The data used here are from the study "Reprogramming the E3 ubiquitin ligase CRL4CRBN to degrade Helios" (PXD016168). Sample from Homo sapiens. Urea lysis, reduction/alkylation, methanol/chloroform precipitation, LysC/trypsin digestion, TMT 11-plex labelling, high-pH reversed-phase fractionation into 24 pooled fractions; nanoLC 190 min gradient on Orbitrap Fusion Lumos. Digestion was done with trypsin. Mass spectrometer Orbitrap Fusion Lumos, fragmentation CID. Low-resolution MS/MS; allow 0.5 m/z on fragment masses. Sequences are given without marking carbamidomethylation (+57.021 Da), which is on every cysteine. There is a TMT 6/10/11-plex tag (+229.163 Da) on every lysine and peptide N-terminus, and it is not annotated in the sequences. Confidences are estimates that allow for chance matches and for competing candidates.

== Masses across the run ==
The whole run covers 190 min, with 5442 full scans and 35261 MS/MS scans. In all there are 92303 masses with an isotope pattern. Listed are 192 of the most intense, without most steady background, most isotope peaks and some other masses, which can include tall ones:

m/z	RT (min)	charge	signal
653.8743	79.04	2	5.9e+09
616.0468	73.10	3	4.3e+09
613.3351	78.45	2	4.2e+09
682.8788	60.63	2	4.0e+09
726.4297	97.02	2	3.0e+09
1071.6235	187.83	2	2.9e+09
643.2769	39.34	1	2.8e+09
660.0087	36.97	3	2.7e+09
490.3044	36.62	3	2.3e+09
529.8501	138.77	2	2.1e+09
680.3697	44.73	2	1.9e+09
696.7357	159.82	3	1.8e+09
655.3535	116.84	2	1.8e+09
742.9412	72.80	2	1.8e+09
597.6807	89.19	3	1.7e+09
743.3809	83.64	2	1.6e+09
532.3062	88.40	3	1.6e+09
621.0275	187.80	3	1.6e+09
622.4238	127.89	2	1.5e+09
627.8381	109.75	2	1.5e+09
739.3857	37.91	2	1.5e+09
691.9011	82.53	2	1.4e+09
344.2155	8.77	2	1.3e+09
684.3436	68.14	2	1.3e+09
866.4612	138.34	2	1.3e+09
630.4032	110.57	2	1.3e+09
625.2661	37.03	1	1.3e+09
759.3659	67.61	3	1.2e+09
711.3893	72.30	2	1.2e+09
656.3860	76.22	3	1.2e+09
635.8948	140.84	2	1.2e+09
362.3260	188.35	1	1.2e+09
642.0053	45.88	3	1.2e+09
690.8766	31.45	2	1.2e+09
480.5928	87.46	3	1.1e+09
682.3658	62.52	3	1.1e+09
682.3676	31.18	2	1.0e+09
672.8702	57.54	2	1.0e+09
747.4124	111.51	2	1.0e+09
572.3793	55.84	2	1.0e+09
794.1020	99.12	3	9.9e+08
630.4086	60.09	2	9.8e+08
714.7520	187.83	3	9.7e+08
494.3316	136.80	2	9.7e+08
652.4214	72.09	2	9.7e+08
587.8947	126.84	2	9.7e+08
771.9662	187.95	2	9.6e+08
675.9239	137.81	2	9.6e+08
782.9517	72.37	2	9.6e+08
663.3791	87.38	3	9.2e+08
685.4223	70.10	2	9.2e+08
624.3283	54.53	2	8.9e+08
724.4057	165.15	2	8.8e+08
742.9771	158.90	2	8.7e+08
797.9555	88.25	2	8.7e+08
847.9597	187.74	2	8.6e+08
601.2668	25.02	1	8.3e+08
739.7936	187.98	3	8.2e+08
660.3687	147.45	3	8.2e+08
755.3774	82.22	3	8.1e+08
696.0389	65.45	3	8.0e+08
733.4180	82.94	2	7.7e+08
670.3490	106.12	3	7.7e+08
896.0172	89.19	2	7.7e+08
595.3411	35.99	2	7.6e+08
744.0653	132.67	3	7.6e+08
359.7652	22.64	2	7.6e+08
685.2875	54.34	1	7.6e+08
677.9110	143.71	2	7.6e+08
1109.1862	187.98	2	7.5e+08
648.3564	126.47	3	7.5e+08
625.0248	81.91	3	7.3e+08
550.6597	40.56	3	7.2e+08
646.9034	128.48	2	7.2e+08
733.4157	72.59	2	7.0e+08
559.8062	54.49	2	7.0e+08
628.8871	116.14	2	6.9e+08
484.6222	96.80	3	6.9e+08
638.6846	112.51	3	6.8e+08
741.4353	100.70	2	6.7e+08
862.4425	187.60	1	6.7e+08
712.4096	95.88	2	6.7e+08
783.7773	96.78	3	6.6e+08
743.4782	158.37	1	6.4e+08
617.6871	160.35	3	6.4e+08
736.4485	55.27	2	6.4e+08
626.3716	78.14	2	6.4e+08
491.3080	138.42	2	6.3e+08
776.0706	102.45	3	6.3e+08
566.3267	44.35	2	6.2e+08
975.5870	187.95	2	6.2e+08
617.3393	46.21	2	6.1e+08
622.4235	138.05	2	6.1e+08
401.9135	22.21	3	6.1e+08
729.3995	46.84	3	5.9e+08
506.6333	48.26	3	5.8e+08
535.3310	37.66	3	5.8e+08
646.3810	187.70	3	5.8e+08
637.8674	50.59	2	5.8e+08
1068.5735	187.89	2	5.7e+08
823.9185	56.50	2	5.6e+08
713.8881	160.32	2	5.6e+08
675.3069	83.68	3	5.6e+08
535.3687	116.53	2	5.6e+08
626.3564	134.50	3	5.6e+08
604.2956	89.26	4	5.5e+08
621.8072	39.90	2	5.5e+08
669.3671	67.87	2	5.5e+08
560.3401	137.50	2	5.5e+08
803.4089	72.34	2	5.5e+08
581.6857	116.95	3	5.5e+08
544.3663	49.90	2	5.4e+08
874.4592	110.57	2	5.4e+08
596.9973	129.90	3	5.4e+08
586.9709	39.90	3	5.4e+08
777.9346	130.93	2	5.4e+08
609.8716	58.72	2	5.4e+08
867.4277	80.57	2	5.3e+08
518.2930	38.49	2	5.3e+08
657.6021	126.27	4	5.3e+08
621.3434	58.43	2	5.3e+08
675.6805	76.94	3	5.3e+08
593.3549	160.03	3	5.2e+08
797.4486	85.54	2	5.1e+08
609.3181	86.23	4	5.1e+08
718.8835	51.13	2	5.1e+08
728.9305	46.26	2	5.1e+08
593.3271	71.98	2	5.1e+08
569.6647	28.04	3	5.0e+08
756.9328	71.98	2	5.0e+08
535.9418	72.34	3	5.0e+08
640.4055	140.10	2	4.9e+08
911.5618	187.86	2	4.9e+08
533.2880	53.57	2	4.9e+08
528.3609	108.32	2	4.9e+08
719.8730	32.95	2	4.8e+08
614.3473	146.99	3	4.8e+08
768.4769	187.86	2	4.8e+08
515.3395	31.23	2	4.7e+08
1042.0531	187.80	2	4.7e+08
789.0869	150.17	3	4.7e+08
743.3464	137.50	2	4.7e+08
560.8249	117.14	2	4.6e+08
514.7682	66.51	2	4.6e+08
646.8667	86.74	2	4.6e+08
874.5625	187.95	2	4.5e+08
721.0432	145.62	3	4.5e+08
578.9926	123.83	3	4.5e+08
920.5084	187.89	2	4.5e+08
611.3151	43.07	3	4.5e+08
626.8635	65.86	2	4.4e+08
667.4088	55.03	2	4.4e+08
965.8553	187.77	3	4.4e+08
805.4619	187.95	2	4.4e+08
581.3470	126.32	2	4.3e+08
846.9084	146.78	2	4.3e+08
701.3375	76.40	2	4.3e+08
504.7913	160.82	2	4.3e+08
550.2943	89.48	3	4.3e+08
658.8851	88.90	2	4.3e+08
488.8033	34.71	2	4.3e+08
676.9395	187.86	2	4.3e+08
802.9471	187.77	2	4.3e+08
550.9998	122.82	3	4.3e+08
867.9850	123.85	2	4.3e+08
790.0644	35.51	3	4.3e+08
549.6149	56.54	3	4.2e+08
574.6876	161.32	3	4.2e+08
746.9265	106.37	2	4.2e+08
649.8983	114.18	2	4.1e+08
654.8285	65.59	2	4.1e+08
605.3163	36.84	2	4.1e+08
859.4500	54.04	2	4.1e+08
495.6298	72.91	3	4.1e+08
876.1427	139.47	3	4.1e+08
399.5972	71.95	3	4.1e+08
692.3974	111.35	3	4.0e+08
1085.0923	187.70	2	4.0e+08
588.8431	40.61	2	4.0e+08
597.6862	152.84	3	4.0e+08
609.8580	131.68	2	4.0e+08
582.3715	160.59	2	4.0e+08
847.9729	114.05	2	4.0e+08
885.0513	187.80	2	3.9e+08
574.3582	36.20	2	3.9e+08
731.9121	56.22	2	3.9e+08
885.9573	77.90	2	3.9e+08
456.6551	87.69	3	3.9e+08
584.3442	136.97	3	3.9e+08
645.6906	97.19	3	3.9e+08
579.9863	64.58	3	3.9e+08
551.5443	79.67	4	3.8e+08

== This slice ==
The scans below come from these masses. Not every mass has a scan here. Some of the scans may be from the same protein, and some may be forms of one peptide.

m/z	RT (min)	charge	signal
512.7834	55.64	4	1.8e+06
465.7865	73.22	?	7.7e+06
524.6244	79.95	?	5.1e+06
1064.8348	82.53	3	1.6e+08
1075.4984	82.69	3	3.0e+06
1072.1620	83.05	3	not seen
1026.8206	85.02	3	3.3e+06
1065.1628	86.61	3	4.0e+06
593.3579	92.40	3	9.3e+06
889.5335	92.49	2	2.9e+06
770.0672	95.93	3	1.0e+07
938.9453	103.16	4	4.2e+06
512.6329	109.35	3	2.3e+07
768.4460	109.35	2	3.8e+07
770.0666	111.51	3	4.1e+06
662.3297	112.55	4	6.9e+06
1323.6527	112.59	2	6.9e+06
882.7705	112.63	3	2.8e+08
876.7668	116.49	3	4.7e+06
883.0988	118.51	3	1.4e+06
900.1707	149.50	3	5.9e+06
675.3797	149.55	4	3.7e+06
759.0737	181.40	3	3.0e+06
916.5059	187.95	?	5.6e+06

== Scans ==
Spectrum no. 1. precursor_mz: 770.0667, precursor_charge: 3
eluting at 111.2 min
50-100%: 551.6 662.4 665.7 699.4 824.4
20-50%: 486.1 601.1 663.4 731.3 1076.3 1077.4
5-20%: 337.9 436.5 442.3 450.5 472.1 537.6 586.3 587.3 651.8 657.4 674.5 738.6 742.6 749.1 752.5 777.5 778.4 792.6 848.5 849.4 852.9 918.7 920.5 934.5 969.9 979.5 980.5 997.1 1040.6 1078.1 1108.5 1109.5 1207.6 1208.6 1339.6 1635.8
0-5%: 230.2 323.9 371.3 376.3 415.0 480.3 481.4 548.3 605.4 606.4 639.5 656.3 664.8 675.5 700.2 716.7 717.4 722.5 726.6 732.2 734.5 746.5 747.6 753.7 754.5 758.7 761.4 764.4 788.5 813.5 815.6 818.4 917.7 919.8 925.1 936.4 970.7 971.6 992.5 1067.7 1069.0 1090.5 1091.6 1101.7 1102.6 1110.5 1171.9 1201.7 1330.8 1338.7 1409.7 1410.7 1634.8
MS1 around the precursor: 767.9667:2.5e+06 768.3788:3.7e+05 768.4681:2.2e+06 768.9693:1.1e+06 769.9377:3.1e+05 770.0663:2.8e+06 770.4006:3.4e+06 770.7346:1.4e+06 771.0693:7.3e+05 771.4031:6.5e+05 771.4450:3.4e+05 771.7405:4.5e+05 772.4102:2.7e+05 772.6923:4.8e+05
Peak annotations:
371.3 y3
442.3 y4
605.4 y5
662.4 y6
777.5 y7
848.5 y8
979.5 y9
1108.5 y10
1207.6 y11
1338.7 y12
1409.7 y13
1634.8 y16
674.5 b2
337.9 b2++
415.0 b4++
450.5 b5++
486.1 b6++
1101.7 b7
551.6 b7++
601.1 b8++
665.7 b9++
731.3 b10++
824.4 b12++
852.9 b13++
1067.7 b17++
1090.5 y10-H2O
657.4 b2-NH3
663.4 y6 isotope
675.5 b2 isotope
849.4 y8 isotope
1091.6 y10-H2O isotope
Best candidate: SKPGAAMVEMADGYAVD[-18.0106]R
Certainty: likely, 80%
Runners-up: something unlisted, long shot, 20%
From: Heterogeneous nuclear ribonucleoprotein L (HNRNPL, P14866), if the peptide is right

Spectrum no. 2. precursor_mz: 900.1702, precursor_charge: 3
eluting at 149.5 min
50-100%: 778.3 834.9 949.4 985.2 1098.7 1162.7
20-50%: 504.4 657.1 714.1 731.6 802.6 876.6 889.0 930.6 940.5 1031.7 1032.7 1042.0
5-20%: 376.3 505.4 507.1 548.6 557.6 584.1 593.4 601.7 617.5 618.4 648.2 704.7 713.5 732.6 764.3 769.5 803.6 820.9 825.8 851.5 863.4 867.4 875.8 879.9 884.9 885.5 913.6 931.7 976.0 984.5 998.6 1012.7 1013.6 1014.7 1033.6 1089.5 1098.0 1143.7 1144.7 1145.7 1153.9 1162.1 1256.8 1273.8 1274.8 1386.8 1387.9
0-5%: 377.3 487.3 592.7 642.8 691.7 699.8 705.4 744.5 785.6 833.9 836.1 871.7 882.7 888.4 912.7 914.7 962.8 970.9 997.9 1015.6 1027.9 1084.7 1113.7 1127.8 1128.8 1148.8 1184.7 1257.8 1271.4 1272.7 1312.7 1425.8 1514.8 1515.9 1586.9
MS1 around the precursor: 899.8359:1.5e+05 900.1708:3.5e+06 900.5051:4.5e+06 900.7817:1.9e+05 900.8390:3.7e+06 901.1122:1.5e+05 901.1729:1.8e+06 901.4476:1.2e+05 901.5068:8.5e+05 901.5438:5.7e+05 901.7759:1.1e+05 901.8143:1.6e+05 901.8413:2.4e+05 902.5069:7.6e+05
Peak annotations:
376.3 y1
504.4 y2
617.5 y3
731.6 y4
802.6 y5
930.6 y6
1031.7 y7
1144.7 y8
1273.8 y9
1386.8 y10
744.5 b5
1012.7 b7
1113.7 b8
557.6 b8++
1184.7 b9
1312.7 b10
657.1 b10++
1425.8 b11
778.3 b12++
834.9 b13++
884.9 b14++
949.4 b15++
984.5 b16++
1042.0 b17++
913.6 y6-NH3
1127.8 y8-NH3
1256.8 y9-NH3
713.5 b11++ or y4-H2O
377.3 y1 isotope
505.4 y2 isotope
618.4 y3 isotope
732.6 y4 isotope
803.6 y5 isotope
914.7 y6-NH3 isotope
931.7 y6 isotope
1032.7 y7 isotope
1128.8 y8-NH3 isotope
1145.7 y8 isotope
1257.8 y9-NH3 isotope
1274.8 y9 isotope
Best candidate: LSLSNMHTAQLELTQANLQK
Certainty: near certain, 99%
Runners-up: -
From: Pericentrin (PCNT, O95613)

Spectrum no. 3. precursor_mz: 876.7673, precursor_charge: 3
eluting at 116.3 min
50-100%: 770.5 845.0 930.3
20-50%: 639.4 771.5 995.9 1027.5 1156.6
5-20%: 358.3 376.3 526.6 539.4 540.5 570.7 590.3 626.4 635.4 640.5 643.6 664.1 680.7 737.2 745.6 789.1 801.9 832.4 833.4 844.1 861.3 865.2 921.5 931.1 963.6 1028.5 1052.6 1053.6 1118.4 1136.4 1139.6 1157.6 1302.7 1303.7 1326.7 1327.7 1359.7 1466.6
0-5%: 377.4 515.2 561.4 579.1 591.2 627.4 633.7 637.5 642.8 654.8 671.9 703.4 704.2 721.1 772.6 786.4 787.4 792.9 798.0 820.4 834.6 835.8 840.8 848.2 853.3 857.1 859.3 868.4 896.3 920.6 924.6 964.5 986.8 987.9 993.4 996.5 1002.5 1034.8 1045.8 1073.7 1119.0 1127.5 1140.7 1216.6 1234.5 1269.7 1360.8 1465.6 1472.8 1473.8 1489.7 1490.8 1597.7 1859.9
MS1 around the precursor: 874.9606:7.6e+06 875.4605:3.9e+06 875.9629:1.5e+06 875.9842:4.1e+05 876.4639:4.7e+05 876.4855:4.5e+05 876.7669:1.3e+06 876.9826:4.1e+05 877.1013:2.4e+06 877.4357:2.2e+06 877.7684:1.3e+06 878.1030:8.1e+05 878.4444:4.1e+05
Peak annotations:
376.3 y1
539.4 y2
626.4 y3
786.4 y4
1027.5 y7
1156.6 y8
1269.7 y9
635.4 y9++
1326.7 y10
664.1 y10++
1489.7 y11
745.6 y11++
789.1 y12++
995.9 y16++
639.4 b4
770.5 b5
924.6 b7
1052.6 b8
1139.6 b9
1302.7 b10
1359.7 b11
680.7 b11++
1472.8 b12
737.2 b12++
844.1 y13-H2O++
930.3 y15++ or y6
377.4 y1 isotope
627.4 y3 isotope
640.5 b4 isotope
771.5 b5 isotope
787.4 y4 isotope
1028.5 y7 isotope
1053.6 b8 isotope
1140.7 b9 isotope
1157.6 y8 isotope
1327.7 y10 isotope
1360.8 b11 isotope
Best candidate: QPAIMPGQSYGLED[-18.0106]GSCSYK
Certainty: toss-up, 55%
Runners-up: QPAIMPGQSYGLEDGS[-18.0106]CSYK, long shot, 25%; QPAIMPGQSYGLE[-18.0106]DGSCSYK, long shot, 5%; something unlisted, long shot, 15%
Too few site-determining ions to place the modification firmly.
From: Heterogeneous nuclear ribonucleoprotein L (HNRNPL, P14866)

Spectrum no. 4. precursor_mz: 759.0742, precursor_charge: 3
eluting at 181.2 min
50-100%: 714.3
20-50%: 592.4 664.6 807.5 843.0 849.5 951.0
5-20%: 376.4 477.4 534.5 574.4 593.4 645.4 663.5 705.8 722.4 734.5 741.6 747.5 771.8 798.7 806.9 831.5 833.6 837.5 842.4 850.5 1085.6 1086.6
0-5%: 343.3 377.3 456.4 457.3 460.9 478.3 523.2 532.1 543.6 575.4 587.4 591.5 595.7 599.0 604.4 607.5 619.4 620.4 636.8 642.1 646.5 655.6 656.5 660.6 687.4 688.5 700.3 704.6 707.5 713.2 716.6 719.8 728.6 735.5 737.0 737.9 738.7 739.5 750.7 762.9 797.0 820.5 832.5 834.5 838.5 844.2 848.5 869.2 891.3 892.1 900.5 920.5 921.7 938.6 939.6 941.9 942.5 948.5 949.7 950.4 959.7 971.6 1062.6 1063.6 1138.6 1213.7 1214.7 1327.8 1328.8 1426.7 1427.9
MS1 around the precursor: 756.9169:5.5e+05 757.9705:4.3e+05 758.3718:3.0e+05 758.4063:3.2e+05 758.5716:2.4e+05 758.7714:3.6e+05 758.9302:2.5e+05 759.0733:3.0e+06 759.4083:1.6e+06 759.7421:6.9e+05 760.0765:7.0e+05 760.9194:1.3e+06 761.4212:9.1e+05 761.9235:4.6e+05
Peak annotations:
376.4 y1
477.4 y2
592.4 y3
663.5 y4
734.5 y5
849.5 y6
948.5 y7
1062.6 y8
456.4 b2
619.4 b3
837.5 b5
938.6 b6
1085.6 b7
1213.7 b8
664.6 b9++
714.3 b10++
806.9 b12++
842.4 b13++
574.4 y3-H2O
645.4 y4-H2O
831.5 y6-H2O
833.6 b13-H2O++
377.3 y1 isotope
478.3 y2 isotope
593.4 y3 isotope
620.4 b3 isotope
735.5 y5 isotope
838.5 b5 isotope
850.5 y6 isotope
1063.6 y8 isotope
Best candidate: LLYSMTFQNVDAADTK
Certainty: near certain, 99%
Runners-up: -
From: Pericentrin (PCNT, O95613)

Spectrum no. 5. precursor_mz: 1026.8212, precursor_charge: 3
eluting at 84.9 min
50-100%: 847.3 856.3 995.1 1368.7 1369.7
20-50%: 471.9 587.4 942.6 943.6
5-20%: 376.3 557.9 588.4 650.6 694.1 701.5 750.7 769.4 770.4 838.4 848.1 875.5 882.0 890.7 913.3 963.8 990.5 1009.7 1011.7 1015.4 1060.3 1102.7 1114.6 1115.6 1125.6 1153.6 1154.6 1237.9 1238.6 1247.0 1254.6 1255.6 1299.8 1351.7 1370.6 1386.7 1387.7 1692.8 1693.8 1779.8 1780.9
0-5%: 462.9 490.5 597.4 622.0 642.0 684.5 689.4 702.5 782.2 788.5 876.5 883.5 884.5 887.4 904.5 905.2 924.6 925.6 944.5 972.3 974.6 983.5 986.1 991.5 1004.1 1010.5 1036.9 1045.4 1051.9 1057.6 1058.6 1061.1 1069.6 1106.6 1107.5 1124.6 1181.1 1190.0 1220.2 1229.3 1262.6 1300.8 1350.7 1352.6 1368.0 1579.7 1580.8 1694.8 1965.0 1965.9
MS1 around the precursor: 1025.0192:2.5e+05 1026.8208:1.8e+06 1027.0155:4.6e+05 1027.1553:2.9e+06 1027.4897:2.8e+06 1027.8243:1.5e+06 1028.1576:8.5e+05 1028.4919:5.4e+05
Peak annotations:
376.3 y1
490.5 y2
587.4 y3
701.5 y4
788.5 y5
942.6 y7
471.9 y7++
1057.6 y8
1114.6 y9
557.9 y9++
622.0 y10++
1299.8 y11
650.6 y11++
1386.7 y12
694.1 y12++
750.7 y13++
856.3 y15++
913.3 y16++
1102.7 y19++
689.4 b4
875.5 b5
990.5 b6
1153.6 b7
1254.6 b8
1368.7 b9
1579.7 b11
1692.8 b12
847.3 b12++
1779.8 b13
1965.0 b15
1011.7 b16++
1247.0 b21++
924.6 y7-H2O
1693.8 y15-NH3
1350.7 b9-H2O
1351.7 b9-NH3
1125.6 a7
1237.9 b21-H2O++ or y21-NH3++
702.5 y4 isotope
876.5 b5 isotope
943.6 y7 isotope
991.5 b6 isotope
1058.6 y8 isotope
1115.6 y9 isotope
1154.6 b7 isotope
1255.6 b8 isotope
1300.8 y11 isotope
1352.6 b9-NH3 isotope
1369.7 b9 isotope
1387.7 y12 isotope
1580.8 b11 isotope
1694.8 y15-NH3 isotope
1965.9 b15 isotope
Best candidate: DQDTWDYTNPNLSGQGDPGSNPNK
Certainty: near certain, 99%
Runners-up: -
From: Heterogeneous nuclear ribonucleoprotein L (HNRNPL, P14866)

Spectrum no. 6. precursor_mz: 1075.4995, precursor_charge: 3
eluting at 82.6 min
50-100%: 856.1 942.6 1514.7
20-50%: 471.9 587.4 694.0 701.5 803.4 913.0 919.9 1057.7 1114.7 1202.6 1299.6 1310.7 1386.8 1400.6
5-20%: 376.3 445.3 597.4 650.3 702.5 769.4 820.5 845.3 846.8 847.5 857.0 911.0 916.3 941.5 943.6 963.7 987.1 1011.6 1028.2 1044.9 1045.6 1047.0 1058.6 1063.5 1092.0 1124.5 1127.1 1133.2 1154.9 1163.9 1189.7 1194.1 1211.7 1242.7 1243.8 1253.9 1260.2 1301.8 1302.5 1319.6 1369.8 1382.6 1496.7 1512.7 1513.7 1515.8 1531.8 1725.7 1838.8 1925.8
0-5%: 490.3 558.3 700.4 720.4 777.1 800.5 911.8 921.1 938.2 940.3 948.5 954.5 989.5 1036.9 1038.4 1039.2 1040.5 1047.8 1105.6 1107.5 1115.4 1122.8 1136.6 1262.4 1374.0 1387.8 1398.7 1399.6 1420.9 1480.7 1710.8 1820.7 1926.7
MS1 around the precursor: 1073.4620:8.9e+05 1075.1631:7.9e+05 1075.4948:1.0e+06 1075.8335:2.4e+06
Relative to scan 5, this peptide measures about 146.03 Da heavier. Recurring here: that scan's y7, y7++, y8, y9, y12, y12++, y15++ and y16++. Moved by the same mass: that scan's b6 to 1136.6 (b7 here), b8 to 1400.6 (b9 here), b9 to 1514.7 (b10 here), b11 to 1725.7 (b12 here), b12 to 1838.8 (b13 here).
Peak annotations:
376.3 y1
490.3 y2
701.5 y4
942.6 y7
471.9 y7++
1057.7 y8
1114.7 y9
1242.7 y10
1386.8 y12
694.0 y12++
1710.8 y15
856.1 y15++
913.0 y16++
1044.9 y18++
1211.7 y20++
803.4 b5
1136.6 b7
1400.6 b9
1514.7 b10
1725.7 b12
1838.8 b13
919.9 b13++
1925.8 b14
1202.6 y20-H2O++
1382.6 b9-H2O
1496.7 b10-H2O
911.0 b13-H2O++
1047.0 b16-H2O++
1133.2 b18-H2O++
587.4 y3 or b3
650.3 y11++ or b8++
963.7 y17++ or b14++
1299.6 b8 or y11
1310.7 b22-H2O++ or y22-H2O++
1319.6 y22++ or b22++
943.6 y7 isotope
1058.6 y8 isotope
1387.8 y12 isotope
1515.8 b10 isotope
1926.7 b14 isotope
Best candidate: NDQDTW[+31.9898]DYTNPNLSGQGDPGSNPNK
Certainty: likely, 75%
Runners-up: something unlisted, long shot, 25%
From: Heterogeneous nuclear ribonucleoprotein L (HNRNPL, P14866), if the peptide is right

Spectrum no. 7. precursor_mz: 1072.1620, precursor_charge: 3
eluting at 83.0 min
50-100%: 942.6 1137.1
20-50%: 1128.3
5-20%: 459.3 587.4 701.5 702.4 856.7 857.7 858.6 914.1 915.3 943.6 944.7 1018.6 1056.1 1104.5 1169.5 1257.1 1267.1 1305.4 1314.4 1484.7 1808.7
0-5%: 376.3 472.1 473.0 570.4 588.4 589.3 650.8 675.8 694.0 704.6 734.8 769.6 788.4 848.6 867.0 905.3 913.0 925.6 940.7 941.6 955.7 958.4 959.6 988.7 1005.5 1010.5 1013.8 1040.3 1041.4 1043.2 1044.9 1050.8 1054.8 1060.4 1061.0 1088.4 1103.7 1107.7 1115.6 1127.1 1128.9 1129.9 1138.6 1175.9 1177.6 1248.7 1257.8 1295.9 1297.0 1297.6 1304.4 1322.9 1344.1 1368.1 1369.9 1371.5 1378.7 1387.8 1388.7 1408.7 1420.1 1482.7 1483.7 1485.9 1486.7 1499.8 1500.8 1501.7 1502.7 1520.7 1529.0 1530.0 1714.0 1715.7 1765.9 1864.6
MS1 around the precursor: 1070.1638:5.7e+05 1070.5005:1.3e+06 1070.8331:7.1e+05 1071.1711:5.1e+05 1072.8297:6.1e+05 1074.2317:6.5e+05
Peak annotations: no ion series assigned
Best candidate: unidentified

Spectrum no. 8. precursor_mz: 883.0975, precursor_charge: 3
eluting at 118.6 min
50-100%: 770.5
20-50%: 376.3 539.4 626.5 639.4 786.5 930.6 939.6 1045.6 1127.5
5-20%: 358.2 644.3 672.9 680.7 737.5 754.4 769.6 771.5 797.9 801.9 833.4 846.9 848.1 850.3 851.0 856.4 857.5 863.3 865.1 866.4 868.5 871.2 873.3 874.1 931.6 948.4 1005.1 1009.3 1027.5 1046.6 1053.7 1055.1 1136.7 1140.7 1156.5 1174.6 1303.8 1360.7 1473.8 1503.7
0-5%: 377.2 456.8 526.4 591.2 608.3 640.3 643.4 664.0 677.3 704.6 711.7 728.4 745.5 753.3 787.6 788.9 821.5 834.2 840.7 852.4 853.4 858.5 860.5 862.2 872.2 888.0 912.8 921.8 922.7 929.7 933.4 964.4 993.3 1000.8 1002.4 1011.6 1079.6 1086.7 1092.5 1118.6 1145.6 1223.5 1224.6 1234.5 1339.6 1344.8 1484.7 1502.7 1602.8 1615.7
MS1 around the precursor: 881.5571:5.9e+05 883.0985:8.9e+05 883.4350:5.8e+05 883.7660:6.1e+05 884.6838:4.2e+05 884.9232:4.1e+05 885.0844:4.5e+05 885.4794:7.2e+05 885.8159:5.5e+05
Peak annotations:
376.3 y1
539.4 y2
626.5 y3
786.5 y4
930.6 y6
1045.6 y7
1174.6 y8
1344.8 y10
672.9 y10++
754.4 y11++
797.9 y12++
939.6 y15++
1005.1 y16++
526.4 b3
639.4 b4
770.5 b5
1053.7 b8
1140.7 b9
1303.8 b10
1473.8 b12
737.5 b12++
1602.8 b13
801.9 b13++
888.0 b15++
1011.6 b17++
1055.1 b18++
1136.7 b19++ or y19-H2O++
377.2 y1 isotope
640.3 b4 isotope
771.5 b5 isotope
787.6 y4 isotope
1046.6 y7 isotope
Best candidate: QPAIMPGQ[+0.9840]SYGLEDGSCSYK
Certainty: very likely, 95%
Runners-up: -
From: Heterogeneous nuclear ribonucleoprotein L (HNRNPL, P14866)

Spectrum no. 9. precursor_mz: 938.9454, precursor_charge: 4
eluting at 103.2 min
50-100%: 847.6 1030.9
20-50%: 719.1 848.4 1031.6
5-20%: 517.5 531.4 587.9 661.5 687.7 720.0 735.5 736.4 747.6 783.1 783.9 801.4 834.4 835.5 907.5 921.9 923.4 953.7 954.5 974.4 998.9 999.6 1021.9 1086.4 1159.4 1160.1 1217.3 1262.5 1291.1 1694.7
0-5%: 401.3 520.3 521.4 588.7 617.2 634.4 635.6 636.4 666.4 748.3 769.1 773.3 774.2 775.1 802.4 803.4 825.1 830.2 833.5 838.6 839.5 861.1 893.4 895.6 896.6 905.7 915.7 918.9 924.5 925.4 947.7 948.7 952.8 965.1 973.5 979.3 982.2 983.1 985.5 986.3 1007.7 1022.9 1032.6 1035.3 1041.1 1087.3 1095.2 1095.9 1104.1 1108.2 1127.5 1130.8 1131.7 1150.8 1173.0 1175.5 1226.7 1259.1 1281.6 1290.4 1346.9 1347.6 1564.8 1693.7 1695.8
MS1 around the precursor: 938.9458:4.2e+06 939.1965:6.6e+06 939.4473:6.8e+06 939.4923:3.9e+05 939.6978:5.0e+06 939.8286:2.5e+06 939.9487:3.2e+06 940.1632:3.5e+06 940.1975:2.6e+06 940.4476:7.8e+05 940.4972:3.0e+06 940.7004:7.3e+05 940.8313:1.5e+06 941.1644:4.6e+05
Peak annotations:
520.3 y3
634.4 y4
735.5 y5
834.4 y6
953.7 y15++
982.2 y16++
687.7 y17+++
1095.2 y18++
1159.4 y20++
1290.4 y22++
801.4 b4
661.5 b8++
719.1 b9++
1564.8 b11
783.1 b11++
1693.7 b12
847.6 b12++
1030.9 y17++ or y26+++
736.4 y5 isotope
802.4 b4 isotope
835.5 y6 isotope
Best candidate: CCNHPYLFDGAEPGPPYTTDM[+15.9949]HLVTNSGK
Certainty: near certain, 99%
Runners-up: -
From: SWI/SNF-related matrix-associated actin-dependent regulator of chromatin subfamily A member 5 (SMARCA5, O60264)

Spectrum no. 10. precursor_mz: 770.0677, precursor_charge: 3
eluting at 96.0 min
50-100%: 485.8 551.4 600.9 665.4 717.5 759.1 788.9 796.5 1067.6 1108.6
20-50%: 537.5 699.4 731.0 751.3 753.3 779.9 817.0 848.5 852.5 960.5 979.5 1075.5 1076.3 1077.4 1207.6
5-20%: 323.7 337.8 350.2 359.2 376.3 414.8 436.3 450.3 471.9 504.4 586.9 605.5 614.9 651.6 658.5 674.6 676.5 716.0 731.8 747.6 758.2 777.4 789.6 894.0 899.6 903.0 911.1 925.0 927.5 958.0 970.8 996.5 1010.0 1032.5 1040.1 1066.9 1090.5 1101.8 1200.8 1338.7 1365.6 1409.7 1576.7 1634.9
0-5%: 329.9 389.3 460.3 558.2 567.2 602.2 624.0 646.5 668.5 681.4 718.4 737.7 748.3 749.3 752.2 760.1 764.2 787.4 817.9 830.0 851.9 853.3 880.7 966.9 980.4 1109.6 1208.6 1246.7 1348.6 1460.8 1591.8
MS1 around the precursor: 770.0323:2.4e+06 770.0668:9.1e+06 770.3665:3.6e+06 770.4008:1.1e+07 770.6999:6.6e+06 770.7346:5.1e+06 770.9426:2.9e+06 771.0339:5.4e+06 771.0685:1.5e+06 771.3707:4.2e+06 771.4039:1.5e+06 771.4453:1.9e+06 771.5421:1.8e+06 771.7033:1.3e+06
Peak annotations:
389.3 y3
460.3 y4
777.4 y7
848.5 y8
979.5 y9
1108.6 y10
1207.6 y11
1338.7 y12
1409.7 y13
1634.9 y16
996.5 y17++
674.6 b2
337.8 b2++
414.8 b4++
899.6 b5
450.3 b5++
970.8 b6
485.8 b6++
1101.8 b7
551.4 b7++
1200.8 b8
600.9 b8++
665.4 b9++
1460.8 b10
731.0 b10++
925.0 b14++
960.5 b15++
1010.0 b16++
1067.6 b17++
605.5 y5-H2O
1090.5 y10-H2O
646.5 a2
980.4 y9 isotope
1109.6 y10 isotope
1208.6 y11 isotope
Best candidate: SKPGAAMVEMAD[-18.0106]GYAVDR
Certainty: toss-up, 45%
Runners-up: something unlisted, toss-up, 55%
From: Heterogeneous nuclear ribonucleoprotein L (HNRNPL, P14866), if the peptide is right

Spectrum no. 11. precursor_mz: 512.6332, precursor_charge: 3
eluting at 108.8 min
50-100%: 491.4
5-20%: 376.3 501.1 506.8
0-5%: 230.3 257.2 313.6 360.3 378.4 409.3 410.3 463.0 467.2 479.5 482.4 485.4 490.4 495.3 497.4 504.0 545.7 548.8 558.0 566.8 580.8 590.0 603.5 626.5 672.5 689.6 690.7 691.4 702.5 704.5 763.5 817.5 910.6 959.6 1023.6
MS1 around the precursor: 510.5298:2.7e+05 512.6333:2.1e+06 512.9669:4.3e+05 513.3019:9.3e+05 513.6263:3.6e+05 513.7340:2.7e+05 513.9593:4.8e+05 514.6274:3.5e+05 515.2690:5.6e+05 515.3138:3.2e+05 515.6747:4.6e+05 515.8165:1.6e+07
Peak annotations:
376.3 y1
257.2 y2++
626.5 y3
490.4 b2
603.5 b3
763.5 b4
910.6 b5
1023.6 b6
495.3 y2-H2O
506.8 precursor-H2O+++
Best candidate: FLICM[+15.9949]LHK
Certainty: near certain, 99%
Runners-up: -
From: SWI/SNF-related matrix-associated actin-dependent regulator of chromatin subfamily A member 5 (SMARCA5, O60264) (or a close relative)

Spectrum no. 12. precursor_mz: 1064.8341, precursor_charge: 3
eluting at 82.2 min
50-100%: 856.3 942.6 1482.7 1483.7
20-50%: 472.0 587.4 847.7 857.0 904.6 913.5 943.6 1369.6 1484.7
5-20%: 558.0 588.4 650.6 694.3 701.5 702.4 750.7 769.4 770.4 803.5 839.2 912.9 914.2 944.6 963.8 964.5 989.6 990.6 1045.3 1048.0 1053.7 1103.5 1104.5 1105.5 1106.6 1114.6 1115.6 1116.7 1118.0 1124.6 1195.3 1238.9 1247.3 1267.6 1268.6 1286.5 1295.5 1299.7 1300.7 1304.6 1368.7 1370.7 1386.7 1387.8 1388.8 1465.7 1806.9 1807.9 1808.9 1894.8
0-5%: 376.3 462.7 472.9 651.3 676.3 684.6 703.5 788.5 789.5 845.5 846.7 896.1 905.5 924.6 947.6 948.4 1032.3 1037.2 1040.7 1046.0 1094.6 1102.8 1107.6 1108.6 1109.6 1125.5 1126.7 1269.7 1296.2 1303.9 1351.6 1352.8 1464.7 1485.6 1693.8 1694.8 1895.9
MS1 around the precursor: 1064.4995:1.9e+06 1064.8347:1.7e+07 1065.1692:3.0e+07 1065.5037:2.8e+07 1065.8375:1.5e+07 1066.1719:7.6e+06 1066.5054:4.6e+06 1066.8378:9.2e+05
Relative to scan 5, the neutral mass is about 114.04 Da heavier. Shared peaks include scan 5's y11, y11++, y12, y12++, y13++, y15++, y16++ and y19++. Moved by the same mass: scan 5's b4 to 803.5 (b5 here), b5 to 989.6 (b6 here), b6 to 1104.5 (b7 here), b7 to 1267.6 (b8 here), b8 to 1368.7 (b9 here).
Peak annotations:
376.3 y1
587.4 y3
701.5 y4
788.5 y5
845.5 y6
942.6 y7
472.0 y7++
1114.6 y9
558.0 y9++
1299.7 y11
650.6 y11++
1386.7 y12
694.3 y12++
750.7 y13++
856.3 y15++
912.9 y16++
963.8 y17++
1045.3 y18++
1102.8 y19++
803.5 b5
989.6 b6
1104.5 b7
1267.6 b8
1368.7 b9
1482.7 b10
1693.8 b12
1806.9 b13
947.6 b14++
924.6 y7-H2O
1351.6 b9-NH3
1464.7 b10-H2O
1465.7 b10-NH3
847.7 b12++ or y15-NH3++
588.4 y3 isotope
1300.7 y11 isotope
1352.8 b9-NH3 isotope
1387.8 y12 isotope
1694.8 b12 isotope
Best candidate: NDQDTWDYTNPNLSGQGDPGSNPNK
Certainty: near certain, 99%
Runners-up: -
From: Heterogeneous nuclear ribonucleoprotein L (HNRNPL, P14866)

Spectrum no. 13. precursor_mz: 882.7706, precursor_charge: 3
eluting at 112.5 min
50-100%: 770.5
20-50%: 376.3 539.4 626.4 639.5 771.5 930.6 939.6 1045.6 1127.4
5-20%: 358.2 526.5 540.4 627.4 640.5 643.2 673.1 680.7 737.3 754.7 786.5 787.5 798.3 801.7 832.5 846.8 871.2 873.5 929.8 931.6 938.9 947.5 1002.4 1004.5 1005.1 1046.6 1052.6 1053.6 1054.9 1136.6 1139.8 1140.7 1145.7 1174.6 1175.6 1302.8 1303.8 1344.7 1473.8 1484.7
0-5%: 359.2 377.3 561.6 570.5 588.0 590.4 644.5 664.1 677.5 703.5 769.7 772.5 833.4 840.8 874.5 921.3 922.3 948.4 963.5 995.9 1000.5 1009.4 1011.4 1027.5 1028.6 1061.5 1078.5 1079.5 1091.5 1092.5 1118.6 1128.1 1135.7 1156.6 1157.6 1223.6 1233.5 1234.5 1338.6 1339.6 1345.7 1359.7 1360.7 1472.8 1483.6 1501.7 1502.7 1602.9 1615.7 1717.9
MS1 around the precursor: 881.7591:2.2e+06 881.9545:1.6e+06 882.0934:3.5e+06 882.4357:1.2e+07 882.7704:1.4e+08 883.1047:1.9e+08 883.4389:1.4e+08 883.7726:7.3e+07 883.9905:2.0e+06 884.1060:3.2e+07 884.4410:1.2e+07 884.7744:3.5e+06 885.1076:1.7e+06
Relative to scan 8, the neutral mass is about 0.98 Da lighter. Shared peaks include that scan's y4, y6, y7, y8, y10, y10++, y11++ and y12++.
Peak annotations:
376.3 y1
539.4 y2
626.4 y3
786.5 y4
873.5 y5
930.6 y6
1045.6 y7
1174.6 y8
1344.7 y10
673.1 y10++
754.7 y11++
798.3 y12++
938.9 y15++
1004.5 y16++
358.2 b1
526.5 b3
639.5 b4
770.5 b5
1052.6 b8
1139.8 b9
1302.8 b10
1359.7 b11
680.7 b11++
1472.8 b12
737.3 b12++
1027.5 y7-H2O
1156.6 y8-H2O
359.2 b1 isotope
377.3 y1 isotope
540.4 y2 isotope
627.4 y3 isotope
640.5 b4 isotope
771.5 b5 isotope
787.5 y4 isotope
874.5 y5 isotope
931.6 y6 isotope
1046.6 y7 isotope
1053.6 b8 isotope
1140.7 b9 isotope
1175.6 y8 isotope
1345.7 y10 isotope
Best candidate: QPAIMPGQSYGLEDGSCSYK
Certainty: near certain, 99%
Runners-up: -
From: Heterogeneous nuclear ribonucleoprotein L (HNRNPL, P14866)

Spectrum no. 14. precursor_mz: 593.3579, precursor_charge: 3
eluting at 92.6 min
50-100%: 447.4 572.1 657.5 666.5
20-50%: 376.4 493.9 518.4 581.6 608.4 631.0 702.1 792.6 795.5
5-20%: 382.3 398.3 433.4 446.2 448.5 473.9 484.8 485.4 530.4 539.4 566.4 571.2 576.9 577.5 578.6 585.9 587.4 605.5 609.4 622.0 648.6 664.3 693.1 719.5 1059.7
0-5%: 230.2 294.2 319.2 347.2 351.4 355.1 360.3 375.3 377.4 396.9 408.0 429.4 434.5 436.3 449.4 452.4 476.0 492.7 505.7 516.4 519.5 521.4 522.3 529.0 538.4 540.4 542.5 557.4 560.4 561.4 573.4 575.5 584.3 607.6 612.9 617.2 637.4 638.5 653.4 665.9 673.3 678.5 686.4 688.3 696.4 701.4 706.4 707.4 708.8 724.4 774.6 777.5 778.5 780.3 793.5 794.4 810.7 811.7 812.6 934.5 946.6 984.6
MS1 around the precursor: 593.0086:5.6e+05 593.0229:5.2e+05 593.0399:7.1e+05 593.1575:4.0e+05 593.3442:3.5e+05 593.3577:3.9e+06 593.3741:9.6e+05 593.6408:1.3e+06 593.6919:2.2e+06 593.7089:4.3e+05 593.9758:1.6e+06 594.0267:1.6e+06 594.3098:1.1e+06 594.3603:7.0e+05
Peak annotations:
376.4 y1
447.4 y2
518.4 y3
605.5 y4
719.5 y5
493.9 y8++
585.9 y10++
398.3 b2
608.4 b4
792.6 b6
946.6 b8
1059.7 b9
530.4 b9++
631.0 b11++
666.5 b12++
702.1 b13++
484.8 y8-H2O++
622.0 b11-H2O++
657.5 b12-H2O++
693.1 b13-H2O++
377.4 y1 isotope
448.5 y2 isotope
519.5 y3 isotope
609.4 b4 isotope
793.5 b6 isotope
Best candidate: PAPLPSPGLNSAAK
Certainty: near certain, 99%
Runners-up: -
From: B-cell lymphoma/leukemia 11B (BCL11B, Q9C0K0)

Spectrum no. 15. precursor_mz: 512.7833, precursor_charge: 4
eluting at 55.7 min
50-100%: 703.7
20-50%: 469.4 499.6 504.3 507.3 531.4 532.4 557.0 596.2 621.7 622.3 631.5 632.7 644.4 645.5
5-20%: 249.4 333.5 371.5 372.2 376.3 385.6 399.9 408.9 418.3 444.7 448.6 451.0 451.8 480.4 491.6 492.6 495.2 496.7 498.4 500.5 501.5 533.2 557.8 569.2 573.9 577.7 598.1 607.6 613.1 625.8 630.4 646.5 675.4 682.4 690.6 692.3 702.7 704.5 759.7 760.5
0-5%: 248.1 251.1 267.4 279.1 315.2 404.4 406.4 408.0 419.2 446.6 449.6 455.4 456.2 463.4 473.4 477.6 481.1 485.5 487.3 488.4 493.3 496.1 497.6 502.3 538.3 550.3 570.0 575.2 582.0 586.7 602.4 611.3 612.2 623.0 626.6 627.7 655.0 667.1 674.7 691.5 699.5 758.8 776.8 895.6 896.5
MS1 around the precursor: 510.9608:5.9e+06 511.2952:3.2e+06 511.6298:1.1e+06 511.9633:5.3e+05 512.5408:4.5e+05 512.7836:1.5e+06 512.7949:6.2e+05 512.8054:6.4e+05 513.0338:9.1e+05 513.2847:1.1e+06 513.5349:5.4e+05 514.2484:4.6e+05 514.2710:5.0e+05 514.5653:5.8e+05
Peak annotations: no ion series assigned
Best candidate: unassigned

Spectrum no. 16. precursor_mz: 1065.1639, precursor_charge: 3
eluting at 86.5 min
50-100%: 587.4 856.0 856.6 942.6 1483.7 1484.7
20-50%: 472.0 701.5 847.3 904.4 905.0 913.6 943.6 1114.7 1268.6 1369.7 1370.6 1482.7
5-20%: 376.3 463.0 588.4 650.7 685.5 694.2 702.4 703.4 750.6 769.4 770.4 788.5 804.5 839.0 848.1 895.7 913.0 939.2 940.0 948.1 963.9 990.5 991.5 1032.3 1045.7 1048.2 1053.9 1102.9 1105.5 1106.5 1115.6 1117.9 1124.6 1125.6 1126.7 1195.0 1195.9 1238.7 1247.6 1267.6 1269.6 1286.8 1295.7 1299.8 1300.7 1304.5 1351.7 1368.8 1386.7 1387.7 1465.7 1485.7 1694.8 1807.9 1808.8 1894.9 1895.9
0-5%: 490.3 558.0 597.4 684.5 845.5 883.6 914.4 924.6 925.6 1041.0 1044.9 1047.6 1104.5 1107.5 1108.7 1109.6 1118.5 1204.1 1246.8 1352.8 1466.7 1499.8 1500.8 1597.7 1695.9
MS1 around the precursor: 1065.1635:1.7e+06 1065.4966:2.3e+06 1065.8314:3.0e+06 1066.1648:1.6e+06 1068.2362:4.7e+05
Compared with scan 12, this peptide measures about 0.99 Da heavier. Shared peaks include that scan's y11++, y12, y12++, y13++, y15++, y16++, y17++ and y19++.
Peak annotations:
376.3 y1
490.3 y2
587.4 y3
701.5 y4
788.5 y5
845.5 y6
942.6 y7
472.0 y7++
1114.7 y9
558.0 y9++
1299.8 y11
650.7 y11++
1386.7 y12
694.2 y12++
1499.8 y13
750.6 y13++
856.0 y15++
913.0 y16++
963.9 y17++
1102.9 y19++
703.4 b4
804.5 b5
990.5 b6
1105.5 b7
1268.6 b8
1369.7 b9
1483.7 b10
1694.8 b12
1807.9 b13
904.4 b13++
1894.9 b14
948.1 b14++
1304.5 b22++
684.5 y4-NH3
924.6 y7-H2O
925.6 y7-NH3
1368.8 y12-H2O
1351.7 b9-H2O
1465.7 b10-H2O
839.0 b12-H2O++
895.7 b13-H2O++
939.2 b14-H2O++
702.4 y4 isotope
943.6 y7 isotope
991.5 b6 isotope
1106.5 b7 isotope
1115.6 y9 isotope
1269.6 b8 isotope
1300.7 y11 isotope
1370.6 b9 isotope
1387.7 y12 isotope
1484.7 b10 isotope
1695.9 b12 isotope
1808.8 b13 isotope
1895.9 b14 isotope
Best candidate: N[+0.9840]DQDTWDYTNPNLSGQGDPGSNPNK
Certainty: likely, 70%
Runners-up: NDQ[+0.9840]DTWDYTNPNLSGQGDPGSNPNK, long shot, 25%
Too few site-determining ions to place the modification firmly.
From: Heterogeneous nuclear ribonucleoprotein L (HNRNPL, P14866)

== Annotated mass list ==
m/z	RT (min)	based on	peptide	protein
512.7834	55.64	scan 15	unassigned	-
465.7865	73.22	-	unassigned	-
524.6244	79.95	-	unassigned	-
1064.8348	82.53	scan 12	NDQDTWDYTNPNLSGQGDPGSNPNK	HNRNPL
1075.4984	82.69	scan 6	NDQDTW[+31.9898]DYTNPNLSGQGDPGSNPNK (uncertain)	HNRNPL, if the peptide is right
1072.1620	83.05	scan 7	unassigned	-
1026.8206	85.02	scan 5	DQDTWDYTNPNLSGQGDPGSNPNK	HNRNPL
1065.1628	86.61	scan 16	N[+0.9840]DQDTWDYTNPNLSGQGDPGSNPNK (site uncertain)	HNRNPL
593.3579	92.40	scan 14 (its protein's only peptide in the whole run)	PAPLPSPGLNSAAK	BCL11B (rests on one peptide)
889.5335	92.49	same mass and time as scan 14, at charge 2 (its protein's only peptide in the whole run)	PAPLPSPGLNSAAK	BCL11B (rests on one peptide)
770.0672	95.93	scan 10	SKPGAAMVEMAD[-18.0106]GYAVDR (only a guess)	HNRNPL, if the peptide is right
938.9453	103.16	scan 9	CCNHPYLFDGAEPGPPYTTDM[+15.9949]HLVTNSGK	SMARCA5
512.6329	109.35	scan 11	FLICM[+15.9949]LHK	SMARCA5 (or a close relative)
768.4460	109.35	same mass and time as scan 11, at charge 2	FLICM[+15.9949]LHK	SMARCA5 (or a close relative)
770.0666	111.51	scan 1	SKPGAAMVEMADGYAVD[-18.0106]R (uncertain)	HNRNPL, if the peptide is right
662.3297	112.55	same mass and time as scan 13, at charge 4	QPAIMPGQSYGLEDGSCSYK	HNRNPL
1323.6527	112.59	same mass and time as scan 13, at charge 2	QPAIMPGQSYGLEDGSCSYK	HNRNPL
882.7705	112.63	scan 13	QPAIMPGQSYGLEDGSCSYK	HNRNPL
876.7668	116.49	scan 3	QPAIMPGQSYGLED[-18.0106]GSCSYK (site uncertain)	HNRNPL
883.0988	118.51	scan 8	QPAIMPGQ[+0.9840]SYGLEDGSCSYK	HNRNPL
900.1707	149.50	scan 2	LSLSNMHTAQLELTQANLQK	PCNT
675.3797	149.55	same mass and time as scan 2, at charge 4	LSLSNMHTAQLELTQANLQK	PCNT
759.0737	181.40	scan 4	LLYSMTFQNVDAADTK	PCNT
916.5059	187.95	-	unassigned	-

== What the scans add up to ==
- Scans 2 and 4: 2 peptides of Pericentrin (PCNT, O95613). These scans cover residues 252-271 and 2080-2095 of its 3336 residues.
- Scans 3, 5, 8, 12, 13 and 16: 3 peptides of Heterogeneous nuclear ribonucleoprotein L (HNRNPL, P14866). These scans cover residues 278-302 and 456-475 of its 589 residues. Scans 1, 6 and 10 may belong here too.
- Scans 9 and 11: 2 peptides of SWI/SNF-related matrix-associated actin-dependent regulator of chromatin subfamily A member 5 (SMARCA5, O60264). These scans cover residues 456-484 and 954-961 of its 1052 residues. 1 of the peptides could also come from a close relative.